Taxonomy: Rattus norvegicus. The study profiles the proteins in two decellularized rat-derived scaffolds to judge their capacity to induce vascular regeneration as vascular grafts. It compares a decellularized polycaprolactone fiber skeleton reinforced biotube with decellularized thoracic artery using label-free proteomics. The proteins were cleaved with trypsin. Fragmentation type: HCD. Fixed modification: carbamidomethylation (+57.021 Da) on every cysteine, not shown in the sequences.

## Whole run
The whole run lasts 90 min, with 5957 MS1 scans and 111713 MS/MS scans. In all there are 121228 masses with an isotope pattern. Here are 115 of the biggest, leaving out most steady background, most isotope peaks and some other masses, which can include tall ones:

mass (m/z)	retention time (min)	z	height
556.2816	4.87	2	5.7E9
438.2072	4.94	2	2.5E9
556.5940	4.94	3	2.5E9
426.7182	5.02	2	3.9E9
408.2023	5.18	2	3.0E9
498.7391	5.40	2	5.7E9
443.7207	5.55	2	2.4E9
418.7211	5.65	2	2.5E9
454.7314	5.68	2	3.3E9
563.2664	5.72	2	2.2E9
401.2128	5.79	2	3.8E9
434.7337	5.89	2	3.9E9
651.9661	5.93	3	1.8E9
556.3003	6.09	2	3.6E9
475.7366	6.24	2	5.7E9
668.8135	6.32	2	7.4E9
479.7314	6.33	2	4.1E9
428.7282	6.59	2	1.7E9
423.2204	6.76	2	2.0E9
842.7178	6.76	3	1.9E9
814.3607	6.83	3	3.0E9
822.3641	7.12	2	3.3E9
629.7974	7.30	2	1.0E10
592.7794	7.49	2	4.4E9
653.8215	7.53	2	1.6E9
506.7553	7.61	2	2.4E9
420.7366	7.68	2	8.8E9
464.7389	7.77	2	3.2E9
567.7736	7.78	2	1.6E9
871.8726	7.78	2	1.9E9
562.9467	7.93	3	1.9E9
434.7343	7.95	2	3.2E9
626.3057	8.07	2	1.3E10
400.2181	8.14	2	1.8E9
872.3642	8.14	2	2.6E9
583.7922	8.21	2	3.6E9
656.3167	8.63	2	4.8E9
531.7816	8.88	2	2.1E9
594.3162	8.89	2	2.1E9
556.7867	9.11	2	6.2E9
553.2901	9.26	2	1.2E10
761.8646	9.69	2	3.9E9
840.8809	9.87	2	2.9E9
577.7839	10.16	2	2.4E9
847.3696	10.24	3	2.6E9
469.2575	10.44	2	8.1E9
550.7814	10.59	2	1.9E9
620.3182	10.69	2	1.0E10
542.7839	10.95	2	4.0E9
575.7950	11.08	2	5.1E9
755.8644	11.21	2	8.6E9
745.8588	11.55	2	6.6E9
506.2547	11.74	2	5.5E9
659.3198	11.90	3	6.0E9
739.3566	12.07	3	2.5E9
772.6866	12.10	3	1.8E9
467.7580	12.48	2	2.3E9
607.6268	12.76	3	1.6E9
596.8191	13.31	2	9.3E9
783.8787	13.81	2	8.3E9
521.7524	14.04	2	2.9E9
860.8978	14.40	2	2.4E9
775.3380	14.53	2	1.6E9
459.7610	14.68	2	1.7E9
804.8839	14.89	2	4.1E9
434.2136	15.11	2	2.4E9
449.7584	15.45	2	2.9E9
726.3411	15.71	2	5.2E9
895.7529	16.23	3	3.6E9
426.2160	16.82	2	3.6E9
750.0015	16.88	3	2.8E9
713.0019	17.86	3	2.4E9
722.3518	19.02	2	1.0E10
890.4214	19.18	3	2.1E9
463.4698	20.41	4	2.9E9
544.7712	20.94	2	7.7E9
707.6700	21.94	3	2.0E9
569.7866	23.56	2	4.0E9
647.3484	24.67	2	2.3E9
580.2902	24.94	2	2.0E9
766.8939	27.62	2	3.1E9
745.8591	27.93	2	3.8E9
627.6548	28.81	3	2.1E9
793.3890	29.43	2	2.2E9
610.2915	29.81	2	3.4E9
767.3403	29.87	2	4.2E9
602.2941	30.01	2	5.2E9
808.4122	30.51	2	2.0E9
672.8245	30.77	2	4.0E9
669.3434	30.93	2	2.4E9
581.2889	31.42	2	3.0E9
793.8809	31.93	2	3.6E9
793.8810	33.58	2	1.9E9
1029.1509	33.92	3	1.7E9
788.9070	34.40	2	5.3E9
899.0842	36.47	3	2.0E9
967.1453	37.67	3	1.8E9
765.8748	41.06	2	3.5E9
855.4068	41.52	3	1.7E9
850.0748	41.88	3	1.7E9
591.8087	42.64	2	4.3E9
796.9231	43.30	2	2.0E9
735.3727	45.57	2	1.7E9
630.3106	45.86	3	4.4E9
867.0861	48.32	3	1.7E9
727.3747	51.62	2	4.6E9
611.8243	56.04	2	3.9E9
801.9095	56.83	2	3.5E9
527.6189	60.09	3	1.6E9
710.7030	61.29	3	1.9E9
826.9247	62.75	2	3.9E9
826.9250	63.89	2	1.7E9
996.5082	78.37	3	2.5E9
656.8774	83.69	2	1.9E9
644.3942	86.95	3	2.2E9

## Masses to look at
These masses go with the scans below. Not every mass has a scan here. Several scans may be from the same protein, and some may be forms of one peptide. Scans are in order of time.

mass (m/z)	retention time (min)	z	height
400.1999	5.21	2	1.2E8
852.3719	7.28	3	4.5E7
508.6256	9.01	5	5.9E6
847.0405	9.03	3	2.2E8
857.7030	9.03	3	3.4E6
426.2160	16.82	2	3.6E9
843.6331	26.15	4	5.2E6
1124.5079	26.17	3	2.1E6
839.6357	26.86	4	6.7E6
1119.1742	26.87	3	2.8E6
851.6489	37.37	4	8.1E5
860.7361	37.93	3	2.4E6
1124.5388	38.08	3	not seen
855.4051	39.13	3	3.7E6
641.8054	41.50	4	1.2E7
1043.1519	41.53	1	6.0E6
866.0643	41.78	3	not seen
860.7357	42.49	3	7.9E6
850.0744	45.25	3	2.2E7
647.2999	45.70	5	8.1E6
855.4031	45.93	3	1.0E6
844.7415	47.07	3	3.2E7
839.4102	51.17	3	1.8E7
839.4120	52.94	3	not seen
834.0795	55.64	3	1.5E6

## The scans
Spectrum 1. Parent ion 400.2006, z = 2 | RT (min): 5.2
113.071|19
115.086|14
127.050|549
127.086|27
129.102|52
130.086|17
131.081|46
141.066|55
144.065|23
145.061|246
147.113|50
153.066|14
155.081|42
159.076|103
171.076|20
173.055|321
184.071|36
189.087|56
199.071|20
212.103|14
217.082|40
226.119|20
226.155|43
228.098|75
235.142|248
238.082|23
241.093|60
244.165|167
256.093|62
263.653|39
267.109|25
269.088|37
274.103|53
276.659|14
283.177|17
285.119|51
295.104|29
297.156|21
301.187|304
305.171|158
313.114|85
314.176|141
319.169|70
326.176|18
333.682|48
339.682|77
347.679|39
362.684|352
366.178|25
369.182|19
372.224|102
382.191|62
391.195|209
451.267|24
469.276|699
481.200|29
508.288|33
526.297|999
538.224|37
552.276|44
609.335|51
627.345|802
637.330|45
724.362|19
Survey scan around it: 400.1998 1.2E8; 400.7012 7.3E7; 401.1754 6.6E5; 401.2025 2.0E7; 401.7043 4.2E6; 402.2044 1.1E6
Identified fragments: {"526.297": "y6", "627.345": "y7", "469.276": "y5", "362.684": "y8-H2O++", "173.055": "b2", "301.187": "y3", "235.142": "y5++", "145.061": "a2", "391.195": "prec-H2O++", "244.165": "y2", "305.171": "y7-H2O++", "314.176": "y7++", "159.076": "int(TG)", "372.224": "y4", "313.114": "b4-H2O", "256.093": "b3-H2O", "189.087": "int(DT-CO)", "141.066": "int(TG-H2O)", "274.103": "b3", "129.102": "y1-H2O", "609.335": "y7-H2O", "147.113": "y1", "131.081": "int(TG-CO)", "226.155": "y2-H2O", "155.081": "int(GP)", "217.082": "int(DT)", "263.653": "y6++", "538.224": "b7-H2O", "481.200": "b6-H2O", "127.086": "int(GP-CO)", "226.119": "int(GPA)", "199.071": "int(DT-H2O)", "724.362": "y8-H2O", "283.177": "y3-H2O", "130.086": "y1-NH3"}
Sequence: GDTGPAGPK, 99%

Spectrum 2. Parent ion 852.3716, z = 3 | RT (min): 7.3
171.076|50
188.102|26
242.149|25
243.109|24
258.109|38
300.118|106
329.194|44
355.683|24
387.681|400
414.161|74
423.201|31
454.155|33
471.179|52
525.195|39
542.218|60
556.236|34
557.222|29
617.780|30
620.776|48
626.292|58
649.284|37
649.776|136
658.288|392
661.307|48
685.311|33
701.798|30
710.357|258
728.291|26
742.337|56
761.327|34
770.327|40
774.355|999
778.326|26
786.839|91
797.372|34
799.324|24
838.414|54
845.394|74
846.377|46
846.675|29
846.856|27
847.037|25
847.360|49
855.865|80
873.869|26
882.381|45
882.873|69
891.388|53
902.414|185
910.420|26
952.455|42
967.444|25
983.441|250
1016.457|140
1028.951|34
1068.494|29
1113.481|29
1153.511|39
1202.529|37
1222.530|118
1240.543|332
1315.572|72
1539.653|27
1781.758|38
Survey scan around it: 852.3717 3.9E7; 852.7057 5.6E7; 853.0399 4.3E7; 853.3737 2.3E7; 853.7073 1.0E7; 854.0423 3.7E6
Identified fragments: {"774.355": "y7", "387.681": "y7++", "658.288": "y13++", "1240.543": "b14", "710.357": "y7-CH4SO", "983.441": "b11", "902.414": "y9", "1016.457": "y10", "649.776": "y13-NH3++", "1222.530": "b14-H2O", "300.118": "int(GEP[+15.9949])", "786.839": "y16++", "855.865": "b19++", "414.161": "int(P[+15.9949]GEN)", "845.394": "y8", "1315.572": "y13", "882.873": "b20-NH3++", "542.218": "int(P[+15.9949]GENGA)", "626.292": "y13-CH4SO++", "838.414": "y9-CH4SO", "891.388": "b20++", "171.076": "int(GP[+15.9949])", "847.360": "b19-H2O++ 13C", "620.776": "b14++", "661.307": "y6", "846.377": "prec-H2O+++", "882.381": "b20-H2O++", "329.194": "y3", "952.455": "y10-CH4SO", "770.327": "b17++", "1153.511": "b13", "1781.758": "b20", "258.109": "int(P[+15.9949]GS)", "1202.529": "y12", "649.284": "y13-H2O++", "556.236": "b7", "761.327": "b17-H2O++", "1028.951": "y21++", "797.372": "b9", "423.201": "y8++", "701.798": "y14++", "557.222": "int(P[+15.9949]GSP[+15.9949]GE)", "846.856": "b19-H2O++", "1539.653": "b17", "778.326": "y16-NH3++", "242.149": "int(P[+15.9949]K)", "355.683": "y7-CH4SO++", "243.109": "int(NGA)"}
Sequence: GDTGPAGP[+15.9949]KGEP[+15.9949]GSP[+15.9949]GENGAP[+15.9949]GQM[+15.9949]GPR, 70%

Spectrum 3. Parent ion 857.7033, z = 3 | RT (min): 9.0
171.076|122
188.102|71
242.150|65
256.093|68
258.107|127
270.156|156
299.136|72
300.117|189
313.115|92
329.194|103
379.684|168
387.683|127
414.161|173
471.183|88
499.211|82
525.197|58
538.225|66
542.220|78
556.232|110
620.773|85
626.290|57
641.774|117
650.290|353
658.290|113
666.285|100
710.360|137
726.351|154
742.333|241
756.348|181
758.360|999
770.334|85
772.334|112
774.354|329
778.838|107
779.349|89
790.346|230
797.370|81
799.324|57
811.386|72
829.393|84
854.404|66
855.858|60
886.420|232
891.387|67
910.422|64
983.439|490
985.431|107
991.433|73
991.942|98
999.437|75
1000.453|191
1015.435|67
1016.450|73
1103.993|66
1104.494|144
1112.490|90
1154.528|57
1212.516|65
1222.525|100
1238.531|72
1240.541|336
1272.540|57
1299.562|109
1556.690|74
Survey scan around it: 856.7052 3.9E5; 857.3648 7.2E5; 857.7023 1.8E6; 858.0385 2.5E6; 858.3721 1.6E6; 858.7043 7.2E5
Identified fragments: {"983.439": "b11", "1240.541": "b14", "790.346": "y7", "300.117": "int(GEP[+15.9949])", "414.161": "int(P[+15.9949]GEN)", "270.156": "y2-H2O", "726.351": "y7-CH4SO", "258.107": "int(P[+15.9949]GS)", "556.232": "b7", "1222.525": "b14-H2O", "666.285": "y13++", "313.115": "b4-H2O", "1112.490": "y23-NH3++", "471.183": "int(P[+15.9949]GENG)", "620.773": "b14++", "770.334": "b17++", "499.211": "b6", "797.370": "b9", "542.220": "int(P[+15.9949]GENGA)", "999.437": "y20-H2O++", "299.136": "int(P[+15.9949]GQ)", "256.093": "b3-H2O", "1015.435": "y10-NH3", "891.387": "b20++", "854.404": "b10", "538.225": "b7-H2O", "855.858": "b19++"}
Sequence: GDTGPAGP[+15.9949]KGEP[+15.9949]GSP[+15.9949]GENGAP[+15.9949]GQM[+15.9949]GP[+15.9949]R, 40%

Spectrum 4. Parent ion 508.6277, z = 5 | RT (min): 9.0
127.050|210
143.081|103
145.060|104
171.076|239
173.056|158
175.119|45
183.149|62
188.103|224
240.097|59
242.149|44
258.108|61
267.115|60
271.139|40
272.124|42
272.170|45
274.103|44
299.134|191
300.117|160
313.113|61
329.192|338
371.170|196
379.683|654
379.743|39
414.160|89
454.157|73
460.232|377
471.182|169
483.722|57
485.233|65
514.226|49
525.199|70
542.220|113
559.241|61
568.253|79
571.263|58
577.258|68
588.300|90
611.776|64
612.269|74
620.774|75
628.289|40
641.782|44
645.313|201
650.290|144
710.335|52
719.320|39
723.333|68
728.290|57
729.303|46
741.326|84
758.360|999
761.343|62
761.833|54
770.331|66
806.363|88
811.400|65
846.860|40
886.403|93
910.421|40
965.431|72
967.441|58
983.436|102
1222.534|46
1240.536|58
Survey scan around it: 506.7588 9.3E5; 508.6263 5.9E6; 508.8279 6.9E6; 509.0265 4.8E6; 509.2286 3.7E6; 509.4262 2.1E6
Identified fragments: {"758.360": "y7", "379.683": "y7++", "460.232": "y4", "329.192": "y3", "171.076": "int(GP[+15.9949])", "645.313": "y6", "371.170": "y7-NH3++", "299.134": "int(P[+15.9949]GQ)", "471.182": "int(P[+15.9949]GENG)", "300.117": "int(GEP[+15.9949])", "173.056": "b2", "650.290": "y13++", "542.220": "int(P[+15.9949]GENGA)", "145.060": "a2", "143.081": "int(GP[+15.9949]-CO)", "983.436": "b11", "414.160": "int(P[+15.9949]GEN)", "741.326": "y7-NH3", "568.253": "b13-H2O++", "620.774": "b14++", "612.269": "b14-NH3++", "965.431": "b11-H2O", "577.258": "b13++", "770.331": "b17++", "611.776": "b14-H2O++", "258.108": "int(P[+15.9949]GS)", "313.113": "b4-H2O", "240.097": "int(P[+15.9949]GS-H2O)", "1240.536": "b14", "571.263": "y5-NH3", "1222.534": "b14-H2O", "272.170": "y2", "175.119": "y1", "641.782": "y13-NH3++", "274.103": "b3", "272.124": "int(TGP[+15.9949])", "628.289": "y6-NH3", "846.860": "b19-H2O++"}
Sequence: GDTGP[+15.9949]AGPKGEP[+15.9949]GSP[+15.9949]GENGAP[+15.9949]GQMGPR, 40%; or GDTGPAGP[+15.9949]KGEP[+15.9949]GSP[+15.9949]GENGAP[+15.9949]GQMGPR, 30%

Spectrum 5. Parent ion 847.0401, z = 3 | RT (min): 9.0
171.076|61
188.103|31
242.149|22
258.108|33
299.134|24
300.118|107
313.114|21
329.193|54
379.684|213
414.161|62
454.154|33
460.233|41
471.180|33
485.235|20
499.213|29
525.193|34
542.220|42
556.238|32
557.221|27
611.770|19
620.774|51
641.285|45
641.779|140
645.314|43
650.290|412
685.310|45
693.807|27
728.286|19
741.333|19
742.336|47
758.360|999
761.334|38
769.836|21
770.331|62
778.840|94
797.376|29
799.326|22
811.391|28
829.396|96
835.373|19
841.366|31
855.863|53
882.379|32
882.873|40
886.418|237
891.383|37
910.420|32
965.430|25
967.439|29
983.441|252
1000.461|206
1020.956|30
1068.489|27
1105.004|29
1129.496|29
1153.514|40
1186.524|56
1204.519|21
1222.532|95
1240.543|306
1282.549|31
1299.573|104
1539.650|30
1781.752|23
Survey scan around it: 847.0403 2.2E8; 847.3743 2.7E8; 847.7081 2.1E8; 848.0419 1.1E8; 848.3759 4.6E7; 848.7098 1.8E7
Identified fragments: {"758.360": "y7", "650.290": "y13++", "1240.543": "b14", "983.441": "b11", "886.418": "y9", "379.684": "y7++", "1000.461": "y10", "641.779": "y13-NH3++", "300.118": "int(GEP[+15.9949])", "1299.573": "y13", "829.396": "y8", "1222.532": "b14-H2O", "778.840": "y16++", "414.161": "int(P[+15.9949]GEN)", "770.331": "b17++", "171.076": "int(GP[+15.9949])", "1186.524": "y12", "329.193": "y3", "855.863": "b19++", "620.774": "b14++", "641.285": "y13-H2O++", "645.314": "y6", "542.220": "int(P[+15.9949]GENGA)", "460.233": "y4", "1153.514": "b13", "882.873": "b20-NH3++", "891.383": "b20++", "471.180": "int(P[+15.9949]GENG)", "258.108": "int(P[+15.9949]GS)", "556.238": "b7", "882.379": "b20-H2O++", "1282.549": "y13-NH3", "841.366": "prec-NH3+++", "1539.650": "b17", "1020.956": "y21++", "1129.496": "y11", "499.213": "b6", "797.376": "b9", "1105.004": "y23++", "557.221": "int(P[+15.9949]GSP[+15.9949]GE)", "693.807": "y14++", "965.430": "b11-H2O", "299.134": "int(P[+15.9949]GQ)", "1781.752": "b20", "242.149": "int(P[+15.9949]K)", "769.836": "y16-H2O++", "313.114": "b4-H2O", "611.770": "b14-H2O++", "741.333": "y7-NH3"}
Sequence: GDTGPAGP[+15.9949]KGEP[+15.9949]GSP[+15.9949]GENGAP[+15.9949]GQMGPR, 75%

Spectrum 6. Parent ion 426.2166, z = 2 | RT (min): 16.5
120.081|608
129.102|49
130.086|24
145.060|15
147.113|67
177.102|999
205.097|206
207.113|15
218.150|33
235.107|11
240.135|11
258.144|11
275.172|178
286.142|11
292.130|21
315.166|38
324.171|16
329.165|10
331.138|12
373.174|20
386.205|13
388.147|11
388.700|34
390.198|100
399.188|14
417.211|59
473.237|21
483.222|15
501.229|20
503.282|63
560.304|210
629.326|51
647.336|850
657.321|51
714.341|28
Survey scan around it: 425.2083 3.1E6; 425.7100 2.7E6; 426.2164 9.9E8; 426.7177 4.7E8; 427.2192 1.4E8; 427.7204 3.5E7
Identified fragments: {"177.102": "a2", "647.336": "y7", "120.081": "immonium F", "560.304": "y6", "205.097": "b2", "275.172": "y3", "390.198": "y4", "147.113": "y1", "503.282": "y5", "417.211": "prec-H2O++", "629.326": "y7-H2O", "129.102": "y1-H2O", "315.166": "y7-H2O++", "388.700": "y8-H2O++", "218.150": "y2", "130.086": "y1-NH3", "292.130": "b3", "373.174": "y4-NH3", "324.171": "y7++", "207.113": "int(FS-CO)", "145.060": "int(SG)", "331.138": "b4-H2O", "235.107": "int(FS)", "258.144": "y3-NH3", "286.142": "int(GLD)"}
Sequence: GFSGLDGAK, 99%

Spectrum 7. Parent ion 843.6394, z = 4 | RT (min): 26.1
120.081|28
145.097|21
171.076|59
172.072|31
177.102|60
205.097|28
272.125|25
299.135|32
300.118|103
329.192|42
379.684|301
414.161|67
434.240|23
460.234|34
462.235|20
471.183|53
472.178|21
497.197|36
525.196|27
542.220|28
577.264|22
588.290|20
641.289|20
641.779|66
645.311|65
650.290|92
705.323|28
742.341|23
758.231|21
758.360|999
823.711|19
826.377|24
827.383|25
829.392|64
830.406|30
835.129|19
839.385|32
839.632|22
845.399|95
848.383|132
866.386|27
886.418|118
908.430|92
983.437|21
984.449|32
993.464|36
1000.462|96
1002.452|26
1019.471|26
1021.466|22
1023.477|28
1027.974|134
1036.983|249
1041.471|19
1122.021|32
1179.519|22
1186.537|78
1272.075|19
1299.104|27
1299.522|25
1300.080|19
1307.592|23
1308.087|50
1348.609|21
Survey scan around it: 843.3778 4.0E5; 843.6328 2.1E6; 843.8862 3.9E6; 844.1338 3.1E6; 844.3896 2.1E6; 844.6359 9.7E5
Identified fragments: none
Sequence: unassigned

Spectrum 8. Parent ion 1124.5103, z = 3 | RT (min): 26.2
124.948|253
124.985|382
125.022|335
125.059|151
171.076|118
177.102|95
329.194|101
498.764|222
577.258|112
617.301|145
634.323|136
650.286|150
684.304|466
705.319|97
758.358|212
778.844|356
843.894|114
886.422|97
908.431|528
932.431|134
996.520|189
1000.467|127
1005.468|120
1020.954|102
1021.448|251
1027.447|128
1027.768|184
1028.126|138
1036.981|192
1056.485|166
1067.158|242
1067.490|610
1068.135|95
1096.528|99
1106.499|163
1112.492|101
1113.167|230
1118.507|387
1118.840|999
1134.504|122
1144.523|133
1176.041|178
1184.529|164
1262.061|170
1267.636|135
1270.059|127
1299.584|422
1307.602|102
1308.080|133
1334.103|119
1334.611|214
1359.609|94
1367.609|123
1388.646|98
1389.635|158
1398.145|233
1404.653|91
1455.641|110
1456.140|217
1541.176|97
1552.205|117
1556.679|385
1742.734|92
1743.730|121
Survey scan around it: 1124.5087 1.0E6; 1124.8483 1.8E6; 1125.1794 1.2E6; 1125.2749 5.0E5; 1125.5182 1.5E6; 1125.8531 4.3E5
Identified fragments: {"1118.840": "prec-NH3+++", "908.431": "b20++", "1299.584": "y13", "1118.507": "prec-H2O+++", "1556.679": "y16", "778.844": "y16++", "1398.145": "y30++", "1456.140": "y31++ 13C", "1334.611": "y28++ 13C", "758.358": "y7", "1036.981": "b23++", "1056.485": "y22++", "1106.499": "b12", "1389.635": "y30-NH3++", "650.286": "y13++", "1000.467": "y10", "1270.059": "y27++", "1743.730": "y18 13C", "1005.468": "b11", "1334.103": "y28++", "171.076": "int(GP[+15.9949])", "843.894": "b19++", "577.258": "b6", "1455.641": "y31++", "1020.954": "y21++", "1307.602": "b29++", "1112.492": "y11-NH3", "329.194": "y3", "1388.646": "b16", "886.422": "y9", "705.319": "b8", "177.102": "a2", "1742.734": "y18"}
Sequence: GFSGLDGAKGDTGPAGP[+15.9949]KGEP[+15.9949]GSP[+15.9949]GENGAP[+15.9949]GQMGPR, 35%

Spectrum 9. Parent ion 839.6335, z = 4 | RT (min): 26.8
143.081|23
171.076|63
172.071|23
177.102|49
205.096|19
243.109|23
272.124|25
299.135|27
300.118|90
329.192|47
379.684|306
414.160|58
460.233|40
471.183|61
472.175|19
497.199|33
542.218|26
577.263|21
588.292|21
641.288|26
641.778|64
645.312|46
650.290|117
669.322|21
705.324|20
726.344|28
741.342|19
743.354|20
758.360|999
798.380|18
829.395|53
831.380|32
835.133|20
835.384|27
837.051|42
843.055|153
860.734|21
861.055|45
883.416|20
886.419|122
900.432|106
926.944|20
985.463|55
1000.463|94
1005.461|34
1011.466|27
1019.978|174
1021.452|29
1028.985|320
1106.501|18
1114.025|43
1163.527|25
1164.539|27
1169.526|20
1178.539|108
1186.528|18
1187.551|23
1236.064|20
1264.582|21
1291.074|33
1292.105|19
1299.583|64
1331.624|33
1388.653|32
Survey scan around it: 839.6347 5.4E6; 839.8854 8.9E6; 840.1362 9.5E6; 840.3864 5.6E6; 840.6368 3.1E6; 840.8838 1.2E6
Identified fragments: {"758.360": "y7", "1028.985": "b23++", "379.684": "y7++", "1019.978": "b23-H2O++", "843.055": "b28+++", "886.419": "y9", "650.290": "y13++", "1178.539": "b26++", "900.432": "b20++", "1000.463": "y10", "300.118": "int(GEP[+15.9949])", "1299.583": "y13", "641.778": "y13-NH3++", "171.076": "int(P[+15.9949]G)", "471.183": "int(P[+15.9949]GENG)", "414.160": "int(P[+15.9949]GEN)", "985.463": "b22++", "829.395": "y8", "177.102": "a2", "329.192": "y3", "645.312": "y6", "1114.025": "b25++", "460.233": "y4", "1005.461": "b11", "1291.074": "b29-NH3++", "1331.624": "b15", "1388.653": "b16", "835.384": "prec-NH3++++", "299.135": "int(P[+15.9949]GQ)", "1164.539": "b13 13C", "641.288": "y13-H2O++", "542.218": "int(P[+15.9949]GENGA)", "1163.527": "b13", "172.071": "int(NG)", "243.109": "int(NGA)", "143.081": "int(P[+15.9949]G-CO)", "577.263": "b6", "588.292": "y5", "835.133": "prec-H2O++++", "705.324": "b8", "743.354": "b17++", "1169.526": "b26-H2O++", "205.096": "b2", "741.342": "y7-NH3", "1186.528": "y12", "1106.501": "b12", "798.380": "b18-H2O++"}
Sequence: GFSGLDGAKGDTGPAGPKGEP[+15.9949]GSP[+15.9949]GENGAP[+15.9949]GQMGPR, 70%

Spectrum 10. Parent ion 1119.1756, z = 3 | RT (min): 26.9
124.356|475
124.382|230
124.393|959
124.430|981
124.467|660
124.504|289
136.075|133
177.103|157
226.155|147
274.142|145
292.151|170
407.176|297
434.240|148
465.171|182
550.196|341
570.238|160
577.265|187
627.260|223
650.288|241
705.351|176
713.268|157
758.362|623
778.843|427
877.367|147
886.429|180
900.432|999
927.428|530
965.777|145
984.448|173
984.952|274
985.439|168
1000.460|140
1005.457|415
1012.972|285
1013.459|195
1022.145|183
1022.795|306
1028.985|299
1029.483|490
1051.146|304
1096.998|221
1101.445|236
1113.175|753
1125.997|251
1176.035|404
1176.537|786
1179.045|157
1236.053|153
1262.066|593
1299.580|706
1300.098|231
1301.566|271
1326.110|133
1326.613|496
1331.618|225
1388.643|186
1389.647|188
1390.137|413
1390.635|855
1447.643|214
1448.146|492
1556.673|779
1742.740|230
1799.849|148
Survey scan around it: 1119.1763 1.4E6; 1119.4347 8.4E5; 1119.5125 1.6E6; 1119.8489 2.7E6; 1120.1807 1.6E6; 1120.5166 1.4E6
Identified fragments: {"900.432": "b20++", "1390.635": "y30++ 13C", "1176.537": "y25++ 13C", "1556.673": "y16", "1113.175": "prec-H2O+++", "1299.580": "y13", "758.362": "y7", "1262.066": "y27++", "1448.146": "y31++ 13C", "1029.483": "b23++ 13C", "778.843": "y16++", "1005.457": "b11", "1390.137": "y30++", "1176.035": "y25++", "1051.146": "y34+++", "1028.985": "b23++", "1012.972": "y21++", "984.952": "y20++ 13C", "650.288": "y13++", "1742.740": "y18", "1331.618": "b15", "1096.998": "y23++", "1447.643": "y31++", "1389.647": "b16 13C", "577.265": "b6", "1388.643": "b16", "1022.145": "y33+++", "886.429": "y9", "984.448": "y20++", "177.103": "a2", "1799.849": "b20", "226.155": "int(PK)", "1000.460": "y10", "1326.110": "y28++"}
Sequence: GFSGLDGAKGDTGPAGPKGEP[+15.9949]GSP[+15.9949]GENGAP[+15.9949]GQMGPR, 30%

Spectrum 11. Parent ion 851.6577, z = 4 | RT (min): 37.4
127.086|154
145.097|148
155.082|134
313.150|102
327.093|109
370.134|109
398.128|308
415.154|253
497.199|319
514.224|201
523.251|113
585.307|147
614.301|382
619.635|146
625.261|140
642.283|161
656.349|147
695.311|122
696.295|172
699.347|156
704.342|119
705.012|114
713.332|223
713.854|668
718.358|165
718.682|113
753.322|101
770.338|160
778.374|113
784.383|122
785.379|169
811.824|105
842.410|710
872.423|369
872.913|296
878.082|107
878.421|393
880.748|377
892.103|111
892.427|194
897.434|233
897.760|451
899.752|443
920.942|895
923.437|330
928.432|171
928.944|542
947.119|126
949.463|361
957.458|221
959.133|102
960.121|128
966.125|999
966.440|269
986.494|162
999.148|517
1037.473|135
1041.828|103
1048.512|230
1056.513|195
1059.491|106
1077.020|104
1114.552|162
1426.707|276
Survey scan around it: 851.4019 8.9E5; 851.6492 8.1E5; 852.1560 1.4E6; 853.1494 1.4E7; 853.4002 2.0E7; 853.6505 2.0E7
Identified fragments: none
Sequence: no reliable match

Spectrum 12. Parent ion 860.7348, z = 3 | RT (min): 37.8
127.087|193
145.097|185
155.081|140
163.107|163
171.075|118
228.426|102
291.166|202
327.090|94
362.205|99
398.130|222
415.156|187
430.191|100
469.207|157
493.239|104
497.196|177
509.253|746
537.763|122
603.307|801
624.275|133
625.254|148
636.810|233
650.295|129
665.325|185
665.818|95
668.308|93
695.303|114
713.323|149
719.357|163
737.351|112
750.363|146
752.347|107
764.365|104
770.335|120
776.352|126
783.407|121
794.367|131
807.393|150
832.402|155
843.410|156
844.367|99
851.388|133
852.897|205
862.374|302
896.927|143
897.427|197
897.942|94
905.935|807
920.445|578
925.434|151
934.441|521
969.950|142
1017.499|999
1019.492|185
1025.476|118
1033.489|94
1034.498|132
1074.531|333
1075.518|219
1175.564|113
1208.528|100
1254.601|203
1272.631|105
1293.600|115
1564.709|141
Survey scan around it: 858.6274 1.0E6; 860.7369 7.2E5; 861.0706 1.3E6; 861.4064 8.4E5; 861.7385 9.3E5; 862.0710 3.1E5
Identified fragments: none
Sequence: unknown

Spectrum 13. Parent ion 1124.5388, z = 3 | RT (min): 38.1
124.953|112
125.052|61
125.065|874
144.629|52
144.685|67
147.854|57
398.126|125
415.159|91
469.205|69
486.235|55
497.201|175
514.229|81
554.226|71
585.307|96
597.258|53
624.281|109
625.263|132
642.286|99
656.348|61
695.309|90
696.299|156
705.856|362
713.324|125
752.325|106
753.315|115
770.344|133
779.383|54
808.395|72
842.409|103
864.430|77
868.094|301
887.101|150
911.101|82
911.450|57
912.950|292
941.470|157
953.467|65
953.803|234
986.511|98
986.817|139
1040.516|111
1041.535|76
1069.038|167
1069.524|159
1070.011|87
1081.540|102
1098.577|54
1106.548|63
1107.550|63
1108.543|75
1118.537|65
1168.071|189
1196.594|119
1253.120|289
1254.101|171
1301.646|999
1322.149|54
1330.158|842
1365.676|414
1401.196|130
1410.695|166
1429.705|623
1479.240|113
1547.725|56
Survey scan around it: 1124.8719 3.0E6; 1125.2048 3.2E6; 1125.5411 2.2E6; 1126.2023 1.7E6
Identified fragments: {"1301.646": "y29++", "1330.158": "y30++", "1429.705": "y33++", "1365.676": "y31++", "705.856": "y16++", "912.950": "y20++", "1253.120": "y28++", "1168.071": "y26++", "497.201": "b6-NH3", "1069.038": "y24++", "1410.695": "y16", "941.470": "y21++", "696.299": "b9-NH3", "770.344": "b10", "625.263": "b8-NH3", "1401.196": "y32++", "713.324": "b9", "398.126": "b5-NH3", "1196.594": "y27++", "753.315": "b10-NH3", "1479.240": "y34++", "1040.516": "y23++", "624.281": "b8-H2O", "752.325": "b10-H2O", "842.409": "y9", "1081.540": "y12-NH3", "642.286": "b8", "585.307": "y6", "415.159": "b5", "695.309": "b9-H2O", "514.229": "b6", "864.430": "y19++", "1041.535": "y11", "554.226": "b7-NH3", "1118.537": "prec-H2O+++", "953.467": "y10-NH3", "656.348": "y7", "1547.725": "b19", "486.235": "a6", "779.383": "y17++", "1098.577": "y12"}
Sequence: GNDGAVGAAGPP[+15.9949]GPTGPTGPP[+15.9949]GFP[+15.9949]GAAGAKGEAGPQGAR, 75%

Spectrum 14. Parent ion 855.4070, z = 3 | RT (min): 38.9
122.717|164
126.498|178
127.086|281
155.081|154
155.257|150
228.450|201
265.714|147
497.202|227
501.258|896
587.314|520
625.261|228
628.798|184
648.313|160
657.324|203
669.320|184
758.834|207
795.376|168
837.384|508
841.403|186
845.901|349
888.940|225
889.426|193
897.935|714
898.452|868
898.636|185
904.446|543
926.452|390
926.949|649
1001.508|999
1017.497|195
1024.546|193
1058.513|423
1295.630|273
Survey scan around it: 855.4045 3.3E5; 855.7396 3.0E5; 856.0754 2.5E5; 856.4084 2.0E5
Identified fragments: {"1001.508": "y11", "501.258": "y11++", "897.935": "y20++", "926.949": "y21++ 13C", "904.446": "y10", "587.314": "y7", "1058.513": "y12", "926.452": "y21++", "127.086": "int(GP-CO)", "1295.630": "y15-H2O", "625.261": "b8-NH3", "497.202": "b6-NH3", "888.940": "y20-H2O++", "657.324": "y15++", "1017.497": "y24-NH3++", "889.426": "y20-NH3++", "841.403": "y19++", "648.313": "y15-H2O++", "155.081": "int(GP)"}
Sequence: GNDGAVGAAGP[+15.9949]P[+15.9949]GPTGPTGPP[+15.9949]GFP[+15.9949]GAAGAK, 30%; or GNDGAVGAAGPP[+15.9949]GP[+15.9949]TGPTGPP[+15.9949]GFP[+15.9949]GAAGAK, 5%

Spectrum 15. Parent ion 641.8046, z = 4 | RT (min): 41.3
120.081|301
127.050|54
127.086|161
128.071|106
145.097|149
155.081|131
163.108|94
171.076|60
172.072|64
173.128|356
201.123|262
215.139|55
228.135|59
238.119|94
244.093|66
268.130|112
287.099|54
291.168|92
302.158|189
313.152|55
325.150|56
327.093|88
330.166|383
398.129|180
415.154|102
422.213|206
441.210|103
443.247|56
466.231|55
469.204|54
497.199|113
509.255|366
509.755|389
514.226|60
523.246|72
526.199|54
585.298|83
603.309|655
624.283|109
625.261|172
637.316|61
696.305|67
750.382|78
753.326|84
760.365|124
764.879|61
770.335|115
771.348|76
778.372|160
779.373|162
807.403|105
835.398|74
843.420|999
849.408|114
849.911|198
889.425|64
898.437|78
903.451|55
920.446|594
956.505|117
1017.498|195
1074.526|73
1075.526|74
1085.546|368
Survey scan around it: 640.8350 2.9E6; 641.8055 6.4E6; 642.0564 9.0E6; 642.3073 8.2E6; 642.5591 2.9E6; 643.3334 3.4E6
Identified fragments: none
Sequence: not identified

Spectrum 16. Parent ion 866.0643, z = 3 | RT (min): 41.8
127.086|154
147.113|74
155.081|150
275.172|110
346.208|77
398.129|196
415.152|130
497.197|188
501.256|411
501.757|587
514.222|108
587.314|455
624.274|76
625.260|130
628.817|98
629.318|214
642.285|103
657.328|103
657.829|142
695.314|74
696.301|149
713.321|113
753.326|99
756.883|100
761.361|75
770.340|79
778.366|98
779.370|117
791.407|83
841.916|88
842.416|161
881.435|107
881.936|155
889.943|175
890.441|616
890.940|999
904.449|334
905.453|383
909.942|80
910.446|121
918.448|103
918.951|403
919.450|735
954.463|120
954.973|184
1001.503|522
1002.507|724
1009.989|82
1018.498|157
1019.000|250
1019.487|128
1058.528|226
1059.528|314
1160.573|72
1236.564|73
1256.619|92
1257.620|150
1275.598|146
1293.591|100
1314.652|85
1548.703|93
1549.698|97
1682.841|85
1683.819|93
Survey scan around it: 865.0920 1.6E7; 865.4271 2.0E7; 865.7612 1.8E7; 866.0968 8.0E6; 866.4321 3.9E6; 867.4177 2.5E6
Identified fragments: {"1001.503": "y11", "587.314": "y7", "501.256": "y11++", "905.453": "y10 13C", "904.449": "y10", "1058.528": "y12", "398.129": "b5-NH3", "497.197": "b6-NH3", "696.301": "b9-NH3", "625.260": "b8-NH3", "415.152": "b5", "713.321": "b9", "275.172": "y3", "514.222": "b6", "642.285": "b8", "791.407": "y9", "770.340": "b10", "346.208": "y4", "624.274": "b8-H2O", "147.113": "y1", "695.314": "b9-H2O"}
Sequence: GNDGAVGAAGP[+15.9949]P[+15.9949]GP[+15.9949]TGP[+15.9949]TGPP[+15.9949]GFP[+15.9949]GAAGAK, 35%

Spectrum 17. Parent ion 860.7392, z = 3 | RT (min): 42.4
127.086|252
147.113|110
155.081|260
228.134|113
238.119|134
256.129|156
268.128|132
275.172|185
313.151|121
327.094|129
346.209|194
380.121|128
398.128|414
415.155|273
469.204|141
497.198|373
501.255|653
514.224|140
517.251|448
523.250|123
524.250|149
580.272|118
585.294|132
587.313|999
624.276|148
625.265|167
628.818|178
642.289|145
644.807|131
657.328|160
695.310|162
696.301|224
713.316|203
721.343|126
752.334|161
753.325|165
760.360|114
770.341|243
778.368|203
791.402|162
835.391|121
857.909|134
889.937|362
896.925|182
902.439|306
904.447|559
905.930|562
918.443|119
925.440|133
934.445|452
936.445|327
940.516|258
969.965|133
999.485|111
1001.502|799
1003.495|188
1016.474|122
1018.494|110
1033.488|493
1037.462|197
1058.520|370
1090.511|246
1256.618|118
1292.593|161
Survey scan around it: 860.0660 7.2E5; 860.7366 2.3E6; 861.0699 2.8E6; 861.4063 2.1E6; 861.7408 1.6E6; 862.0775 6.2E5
Identified fragments: {"587.313": "y7", "1001.502": "y11", "501.255": "y11++", "905.930": "y20++", "904.447": "y10", "934.445": "y21++", "398.128": "b5-NH3", "497.198": "b6-NH3", "1058.520": "y12", "415.155": "b5", "155.081": "int(GP)", "127.086": "int(GP-CO)", "770.341": "b10", "696.301": "b9-NH3", "713.316": "b9", "346.209": "y4", "275.172": "y3", "896.925": "y20-H2O++", "628.818": "y14++", "625.265": "b8-NH3", "753.325": "b10-NH3", "695.310": "b9-H2O", "791.402": "y9", "752.334": "b10-H2O", "657.328": "y15++", "256.129": "int(TGP)", "624.276": "b8-H2O", "642.289": "b8", "514.224": "b6", "238.119": "int(TGP-H2O)", "969.965": "y22++", "925.440": "y21-H2O++", "268.128": "int(GPP[+15.9949])", "327.094": "b4-NH3", "523.250": "int(PTGPP[+15.9949]G)", "313.151": "int(AAGP[+15.9949])", "1256.618": "y14", "228.134": "int(GAV)", "147.113": "y1"}
Sequence: GNDGAVGAAGP[+15.9949]P[+15.9949]GP[+15.9949]TGPTGPP[+15.9949]GFP[+15.9949]GAAGAK, 60%

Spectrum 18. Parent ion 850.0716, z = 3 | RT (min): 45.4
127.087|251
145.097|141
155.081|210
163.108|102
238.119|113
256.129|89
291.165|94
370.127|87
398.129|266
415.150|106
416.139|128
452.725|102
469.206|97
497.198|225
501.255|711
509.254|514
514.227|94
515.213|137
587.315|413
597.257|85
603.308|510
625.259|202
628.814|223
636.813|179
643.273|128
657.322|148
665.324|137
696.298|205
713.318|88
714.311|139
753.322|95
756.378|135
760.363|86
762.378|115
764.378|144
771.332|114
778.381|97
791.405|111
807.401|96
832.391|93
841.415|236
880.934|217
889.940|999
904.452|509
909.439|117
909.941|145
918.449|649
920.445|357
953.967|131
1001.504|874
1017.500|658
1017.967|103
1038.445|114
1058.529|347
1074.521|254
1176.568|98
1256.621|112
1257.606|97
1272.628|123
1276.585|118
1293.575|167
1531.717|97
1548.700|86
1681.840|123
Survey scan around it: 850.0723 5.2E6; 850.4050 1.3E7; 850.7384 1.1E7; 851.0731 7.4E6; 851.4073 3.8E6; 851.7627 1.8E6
Identified fragments: none
Sequence: not identified

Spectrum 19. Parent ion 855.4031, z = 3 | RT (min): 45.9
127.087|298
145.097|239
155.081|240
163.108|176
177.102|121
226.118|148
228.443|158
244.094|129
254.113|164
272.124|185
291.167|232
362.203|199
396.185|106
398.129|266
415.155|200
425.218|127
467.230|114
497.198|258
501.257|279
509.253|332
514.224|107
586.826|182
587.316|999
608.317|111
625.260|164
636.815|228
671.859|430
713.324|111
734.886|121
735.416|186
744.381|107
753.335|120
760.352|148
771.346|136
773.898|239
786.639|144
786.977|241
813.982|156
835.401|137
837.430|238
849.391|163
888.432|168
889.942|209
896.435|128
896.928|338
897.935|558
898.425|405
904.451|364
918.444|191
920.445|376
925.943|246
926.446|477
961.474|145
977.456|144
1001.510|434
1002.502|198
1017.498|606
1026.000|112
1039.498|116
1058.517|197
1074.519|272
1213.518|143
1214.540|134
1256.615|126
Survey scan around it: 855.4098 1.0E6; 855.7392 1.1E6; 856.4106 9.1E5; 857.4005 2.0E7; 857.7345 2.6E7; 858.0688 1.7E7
Identified fragments: none
Sequence: no peptide assigned

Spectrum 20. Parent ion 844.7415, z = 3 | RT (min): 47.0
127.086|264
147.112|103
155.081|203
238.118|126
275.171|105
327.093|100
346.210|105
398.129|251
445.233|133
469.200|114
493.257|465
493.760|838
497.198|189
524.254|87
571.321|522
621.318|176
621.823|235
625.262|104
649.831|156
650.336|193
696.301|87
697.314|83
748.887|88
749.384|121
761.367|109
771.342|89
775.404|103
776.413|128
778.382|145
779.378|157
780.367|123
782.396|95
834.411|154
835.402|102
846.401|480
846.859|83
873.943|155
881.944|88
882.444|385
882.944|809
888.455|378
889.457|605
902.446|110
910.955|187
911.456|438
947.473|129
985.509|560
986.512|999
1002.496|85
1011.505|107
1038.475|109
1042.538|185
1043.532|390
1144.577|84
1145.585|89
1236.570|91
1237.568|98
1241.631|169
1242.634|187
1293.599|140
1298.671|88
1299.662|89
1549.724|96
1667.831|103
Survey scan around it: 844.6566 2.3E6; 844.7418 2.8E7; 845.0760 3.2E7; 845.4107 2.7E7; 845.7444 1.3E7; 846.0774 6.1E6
Identified fragments: {"985.509": "y11", "571.321": "y7", "493.257": "y11++", "888.455": "y10", "398.129": "b5-NH3", "497.198": "b6-NH3", "1042.538": "y12", "346.210": "y4", "275.171": "y3", "625.262": "b8-NH3", "775.404": "y9", "147.112": "y1", "327.093": "b4-NH3", "881.944": "y20++", "696.301": "b9-NH3"}
Sequence: GNDGAVGAAGPP[+15.9949]GPTGPTGPP[+15.9949]GFPGAAGAK, 30%

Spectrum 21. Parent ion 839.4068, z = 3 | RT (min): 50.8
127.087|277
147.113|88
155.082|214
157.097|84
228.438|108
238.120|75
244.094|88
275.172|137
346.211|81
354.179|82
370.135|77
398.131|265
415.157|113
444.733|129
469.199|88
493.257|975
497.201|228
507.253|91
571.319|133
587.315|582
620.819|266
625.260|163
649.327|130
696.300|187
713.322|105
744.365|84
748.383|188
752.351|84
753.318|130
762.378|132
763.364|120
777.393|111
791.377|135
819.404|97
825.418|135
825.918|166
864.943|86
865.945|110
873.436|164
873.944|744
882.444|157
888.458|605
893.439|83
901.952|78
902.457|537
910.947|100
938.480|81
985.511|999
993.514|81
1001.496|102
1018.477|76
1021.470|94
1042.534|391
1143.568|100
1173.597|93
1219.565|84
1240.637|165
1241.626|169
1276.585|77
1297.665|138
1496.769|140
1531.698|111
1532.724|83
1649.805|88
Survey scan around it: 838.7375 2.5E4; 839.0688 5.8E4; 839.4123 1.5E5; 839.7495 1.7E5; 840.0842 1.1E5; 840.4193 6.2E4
Identified fragments: {"985.511": "y11", "493.257": "y11++", "873.944": "y20++", "888.458": "y10", "587.315": "y7", "902.457": "y21++", "1042.534": "y12", "127.087": "int(GP-CO)", "620.819": "y14++", "398.131": "b5-NH3", "497.201": "b6-NH3", "155.082": "int(GP)", "748.383": "y17++", "696.300": "b9-NH3", "825.918": "y19++ 13C", "1240.637": "y14", "625.260": "b8-NH3", "1297.665": "y15", "275.172": "y3", "825.418": "y19++", "649.327": "y15++", "753.318": "b10-NH3", "444.733": "y10++", "415.157": "b5", "1531.698": "b19", "713.322": "b9", "1143.568": "y13", "1021.470": "b13", "507.253": "int(PPGPTG)", "244.094": "int(DGA)", "147.113": "y1", "864.943": "y20-H2O++", "1219.565": "b15", "157.097": "int(VG)", "893.439": "y21-H2O++", "346.211": "y4", "1276.585": "b16"}
Sequence: GNDGAVGAAGPPGPTGPTGPPGFP[+15.9949]GAAGAK, 60%; or GNDGAVGAAGPPGPTGPTGPP[+15.9949]GFPGAAGAK, 10%

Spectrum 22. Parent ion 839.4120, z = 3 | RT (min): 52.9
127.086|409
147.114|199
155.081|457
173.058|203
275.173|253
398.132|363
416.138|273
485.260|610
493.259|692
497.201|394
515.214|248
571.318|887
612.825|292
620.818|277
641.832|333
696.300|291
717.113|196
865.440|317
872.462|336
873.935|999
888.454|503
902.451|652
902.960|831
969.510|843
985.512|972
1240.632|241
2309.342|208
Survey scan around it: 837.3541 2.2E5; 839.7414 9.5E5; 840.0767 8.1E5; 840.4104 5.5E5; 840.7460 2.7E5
Identified fragments: {"873.935": "y20++", "985.512": "y11", "571.318": "y7", "902.960": "y21++ 13C", "493.259": "y11++", "902.451": "y21++", "888.454": "y10", "155.081": "int(GP)", "127.086": "int(GP-CO)", "497.201": "b6-NH3", "398.132": "b5-NH3", "865.440": "y20-NH3++", "696.300": "b9-NH3", "620.818": "y14++", "275.173": "y3", "1240.632": "y14", "147.114": "y1"}
Sequence: GNDGAVGAAGPPGPTGPTGPP[+15.9949]GFPGAAGAK, 30%

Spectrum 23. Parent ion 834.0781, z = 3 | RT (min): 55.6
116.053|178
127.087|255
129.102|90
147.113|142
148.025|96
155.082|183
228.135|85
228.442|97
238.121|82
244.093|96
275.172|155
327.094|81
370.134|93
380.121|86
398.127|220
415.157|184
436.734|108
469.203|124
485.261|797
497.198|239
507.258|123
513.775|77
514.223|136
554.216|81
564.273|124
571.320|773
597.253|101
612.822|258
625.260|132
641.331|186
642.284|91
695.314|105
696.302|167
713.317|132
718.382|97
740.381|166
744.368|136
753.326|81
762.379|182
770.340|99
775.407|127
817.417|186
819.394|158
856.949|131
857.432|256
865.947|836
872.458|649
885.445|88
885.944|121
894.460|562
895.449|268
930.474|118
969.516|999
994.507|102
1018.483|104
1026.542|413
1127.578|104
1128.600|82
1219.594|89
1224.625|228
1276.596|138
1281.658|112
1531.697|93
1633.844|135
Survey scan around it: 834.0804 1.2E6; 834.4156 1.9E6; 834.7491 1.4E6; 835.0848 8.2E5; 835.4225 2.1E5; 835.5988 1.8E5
Identified fragments: {"969.516": "y11", "865.947": "y20++", "485.261": "y11++", "571.320": "y7", "872.458": "y10", "894.460": "y21++", "1026.542": "y12", "612.822": "y14++", "857.432": "y20-NH3++", "127.087": "int(GP-CO)", "497.198": "b6-NH3", "1224.625": "y14", "398.127": "b5-NH3", "817.417": "y19++", "641.331": "y15++", "415.157": "b5", "155.082": "int(GP)", "696.302": "b9-NH3", "740.381": "y17++", "275.172": "y3", "147.113": "y1", "1276.596": "b16", "514.223": "b6", "1633.844": "y19", "625.260": "b8-NH3", "713.317": "b9", "856.949": "y20-H2O++", "775.407": "y9", "507.258": "int(PPGPTG)", "885.944": "y21-NH3++", "1281.658": "y15", "436.734": "y10++", "695.314": "b9-H2O", "1127.578": "y13", "770.340": "b10", "718.382": "y8", "244.093": "int(DGA)", "1531.697": "b19", "642.284": "b8", "129.102": "y1-H2O", "1219.594": "b15", "885.445": "y21-H2O++", "228.135": "int(GAV)", "753.326": "b10-NH3", "327.094": "b4-NH3", "554.216": "b7-NH3", "513.775": "y12++"}
Sequence: GNDGAVGAAGPPGPTGPTGPPGFPGAAGAK, 98%

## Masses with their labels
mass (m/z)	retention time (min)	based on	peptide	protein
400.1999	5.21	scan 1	GDTGPAGPK	Col1a1
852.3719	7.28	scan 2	GDTGPAGP[+15.9949]KGEP[+15.9949]GSP[+15.9949]GENGAP[+15.9949]GQM[+15.9949]GPR (uncertain)	Col1a1, if the peptide is right
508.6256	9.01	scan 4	GDTGP[+15.9949]AGPKGEP[+15.9949]GSP[+15.9949]GENGAP[+15.9949]GQMGPR (only a guess)	Col1a1, if the peptide is right
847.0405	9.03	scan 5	GDTGPAGP[+15.9949]KGEP[+15.9949]GSP[+15.9949]GENGAP[+15.9949]GQMGPR (uncertain)	Col1a1, if the peptide is right
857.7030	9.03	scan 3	GDTGPAGP[+15.9949]KGEP[+15.9949]GSP[+15.9949]GENGAP[+15.9949]GQM[+15.9949]GP[+15.9949]R (only a guess)	Col1a1, if the peptide is right
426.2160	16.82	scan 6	GFSGLDGAK	Col1a1
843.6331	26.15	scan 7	no label	-
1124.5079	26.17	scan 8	GFSGLDGAKGDTGPAGP[+15.9949]KGEP[+15.9949]GSP[+15.9949]GENGAP[+15.9949]GQMGPR (only a guess)	Col1a1, if the peptide is right
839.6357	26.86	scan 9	GFSGLDGAKGDTGPAGPKGEP[+15.9949]GSP[+15.9949]GENGAP[+15.9949]GQMGPR (uncertain)	Col1a1, if the peptide is right
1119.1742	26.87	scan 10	GFSGLDGAKGDTGPAGPKGEP[+15.9949]GSP[+15.9949]GENGAP[+15.9949]GQMGPR (only a guess)	Col1a1, if the peptide is right
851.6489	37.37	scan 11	no label	-
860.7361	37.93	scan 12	no label	-
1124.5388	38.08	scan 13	GNDGAVGAAGPP[+15.9949]GPTGPTGPP[+15.9949]GFP[+15.9949]GAAGAKGEAGPQGAR (uncertain)	Col1a1, if the peptide is right
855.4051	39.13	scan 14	GNDGAVGAAGP[+15.9949]P[+15.9949]GPTGPTGPP[+15.9949]GFP[+15.9949]GAAGAK (only a guess)	Col1a1, if the peptide is right
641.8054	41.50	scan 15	no label	-
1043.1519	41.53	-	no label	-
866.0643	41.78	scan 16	GNDGAVGAAGP[+15.9949]P[+15.9949]GP[+15.9949]TGP[+15.9949]TGPP[+15.9949]GFP[+15.9949]GAAGAK (only a guess)	Col1a1, if the peptide is right
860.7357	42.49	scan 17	GNDGAVGAAGP[+15.9949]P[+15.9949]GP[+15.9949]TGPTGPP[+15.9949]GFP[+15.9949]GAAGAK (uncertain)	Col1a1, if the peptide is right
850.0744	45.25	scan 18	no label	-
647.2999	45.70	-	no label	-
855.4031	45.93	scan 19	no label	-
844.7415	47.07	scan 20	GNDGAVGAAGPP[+15.9949]GPTGPTGPP[+15.9949]GFPGAAGAK (only a guess)	Col1a1, if the peptide is right
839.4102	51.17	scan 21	GNDGAVGAAGPPGPTGPTGPPGFP[+15.9949]GAAGAK (uncertain)	Col1a1, if the peptide is right
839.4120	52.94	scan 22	GNDGAVGAAGPPGPTGPTGPP[+15.9949]GFPGAAGAK (only a guess)	Col1a1, if the peptide is right
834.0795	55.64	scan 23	GNDGAVGAAGPPGPTGPTGPPGFPGAAGAK	Col1a1

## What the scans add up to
- Scans 1, 6 and 23: 3 peptides of Collagen alpha-1(I) chain (Col1a1, P02454). These scans cover residues 258-275 and 312-341 of its 1453 residues. Scans 2, 3, 4, 5, 8, 9, 10, 13, 14, 16, 17, 20, 21 and 22 may belong here too.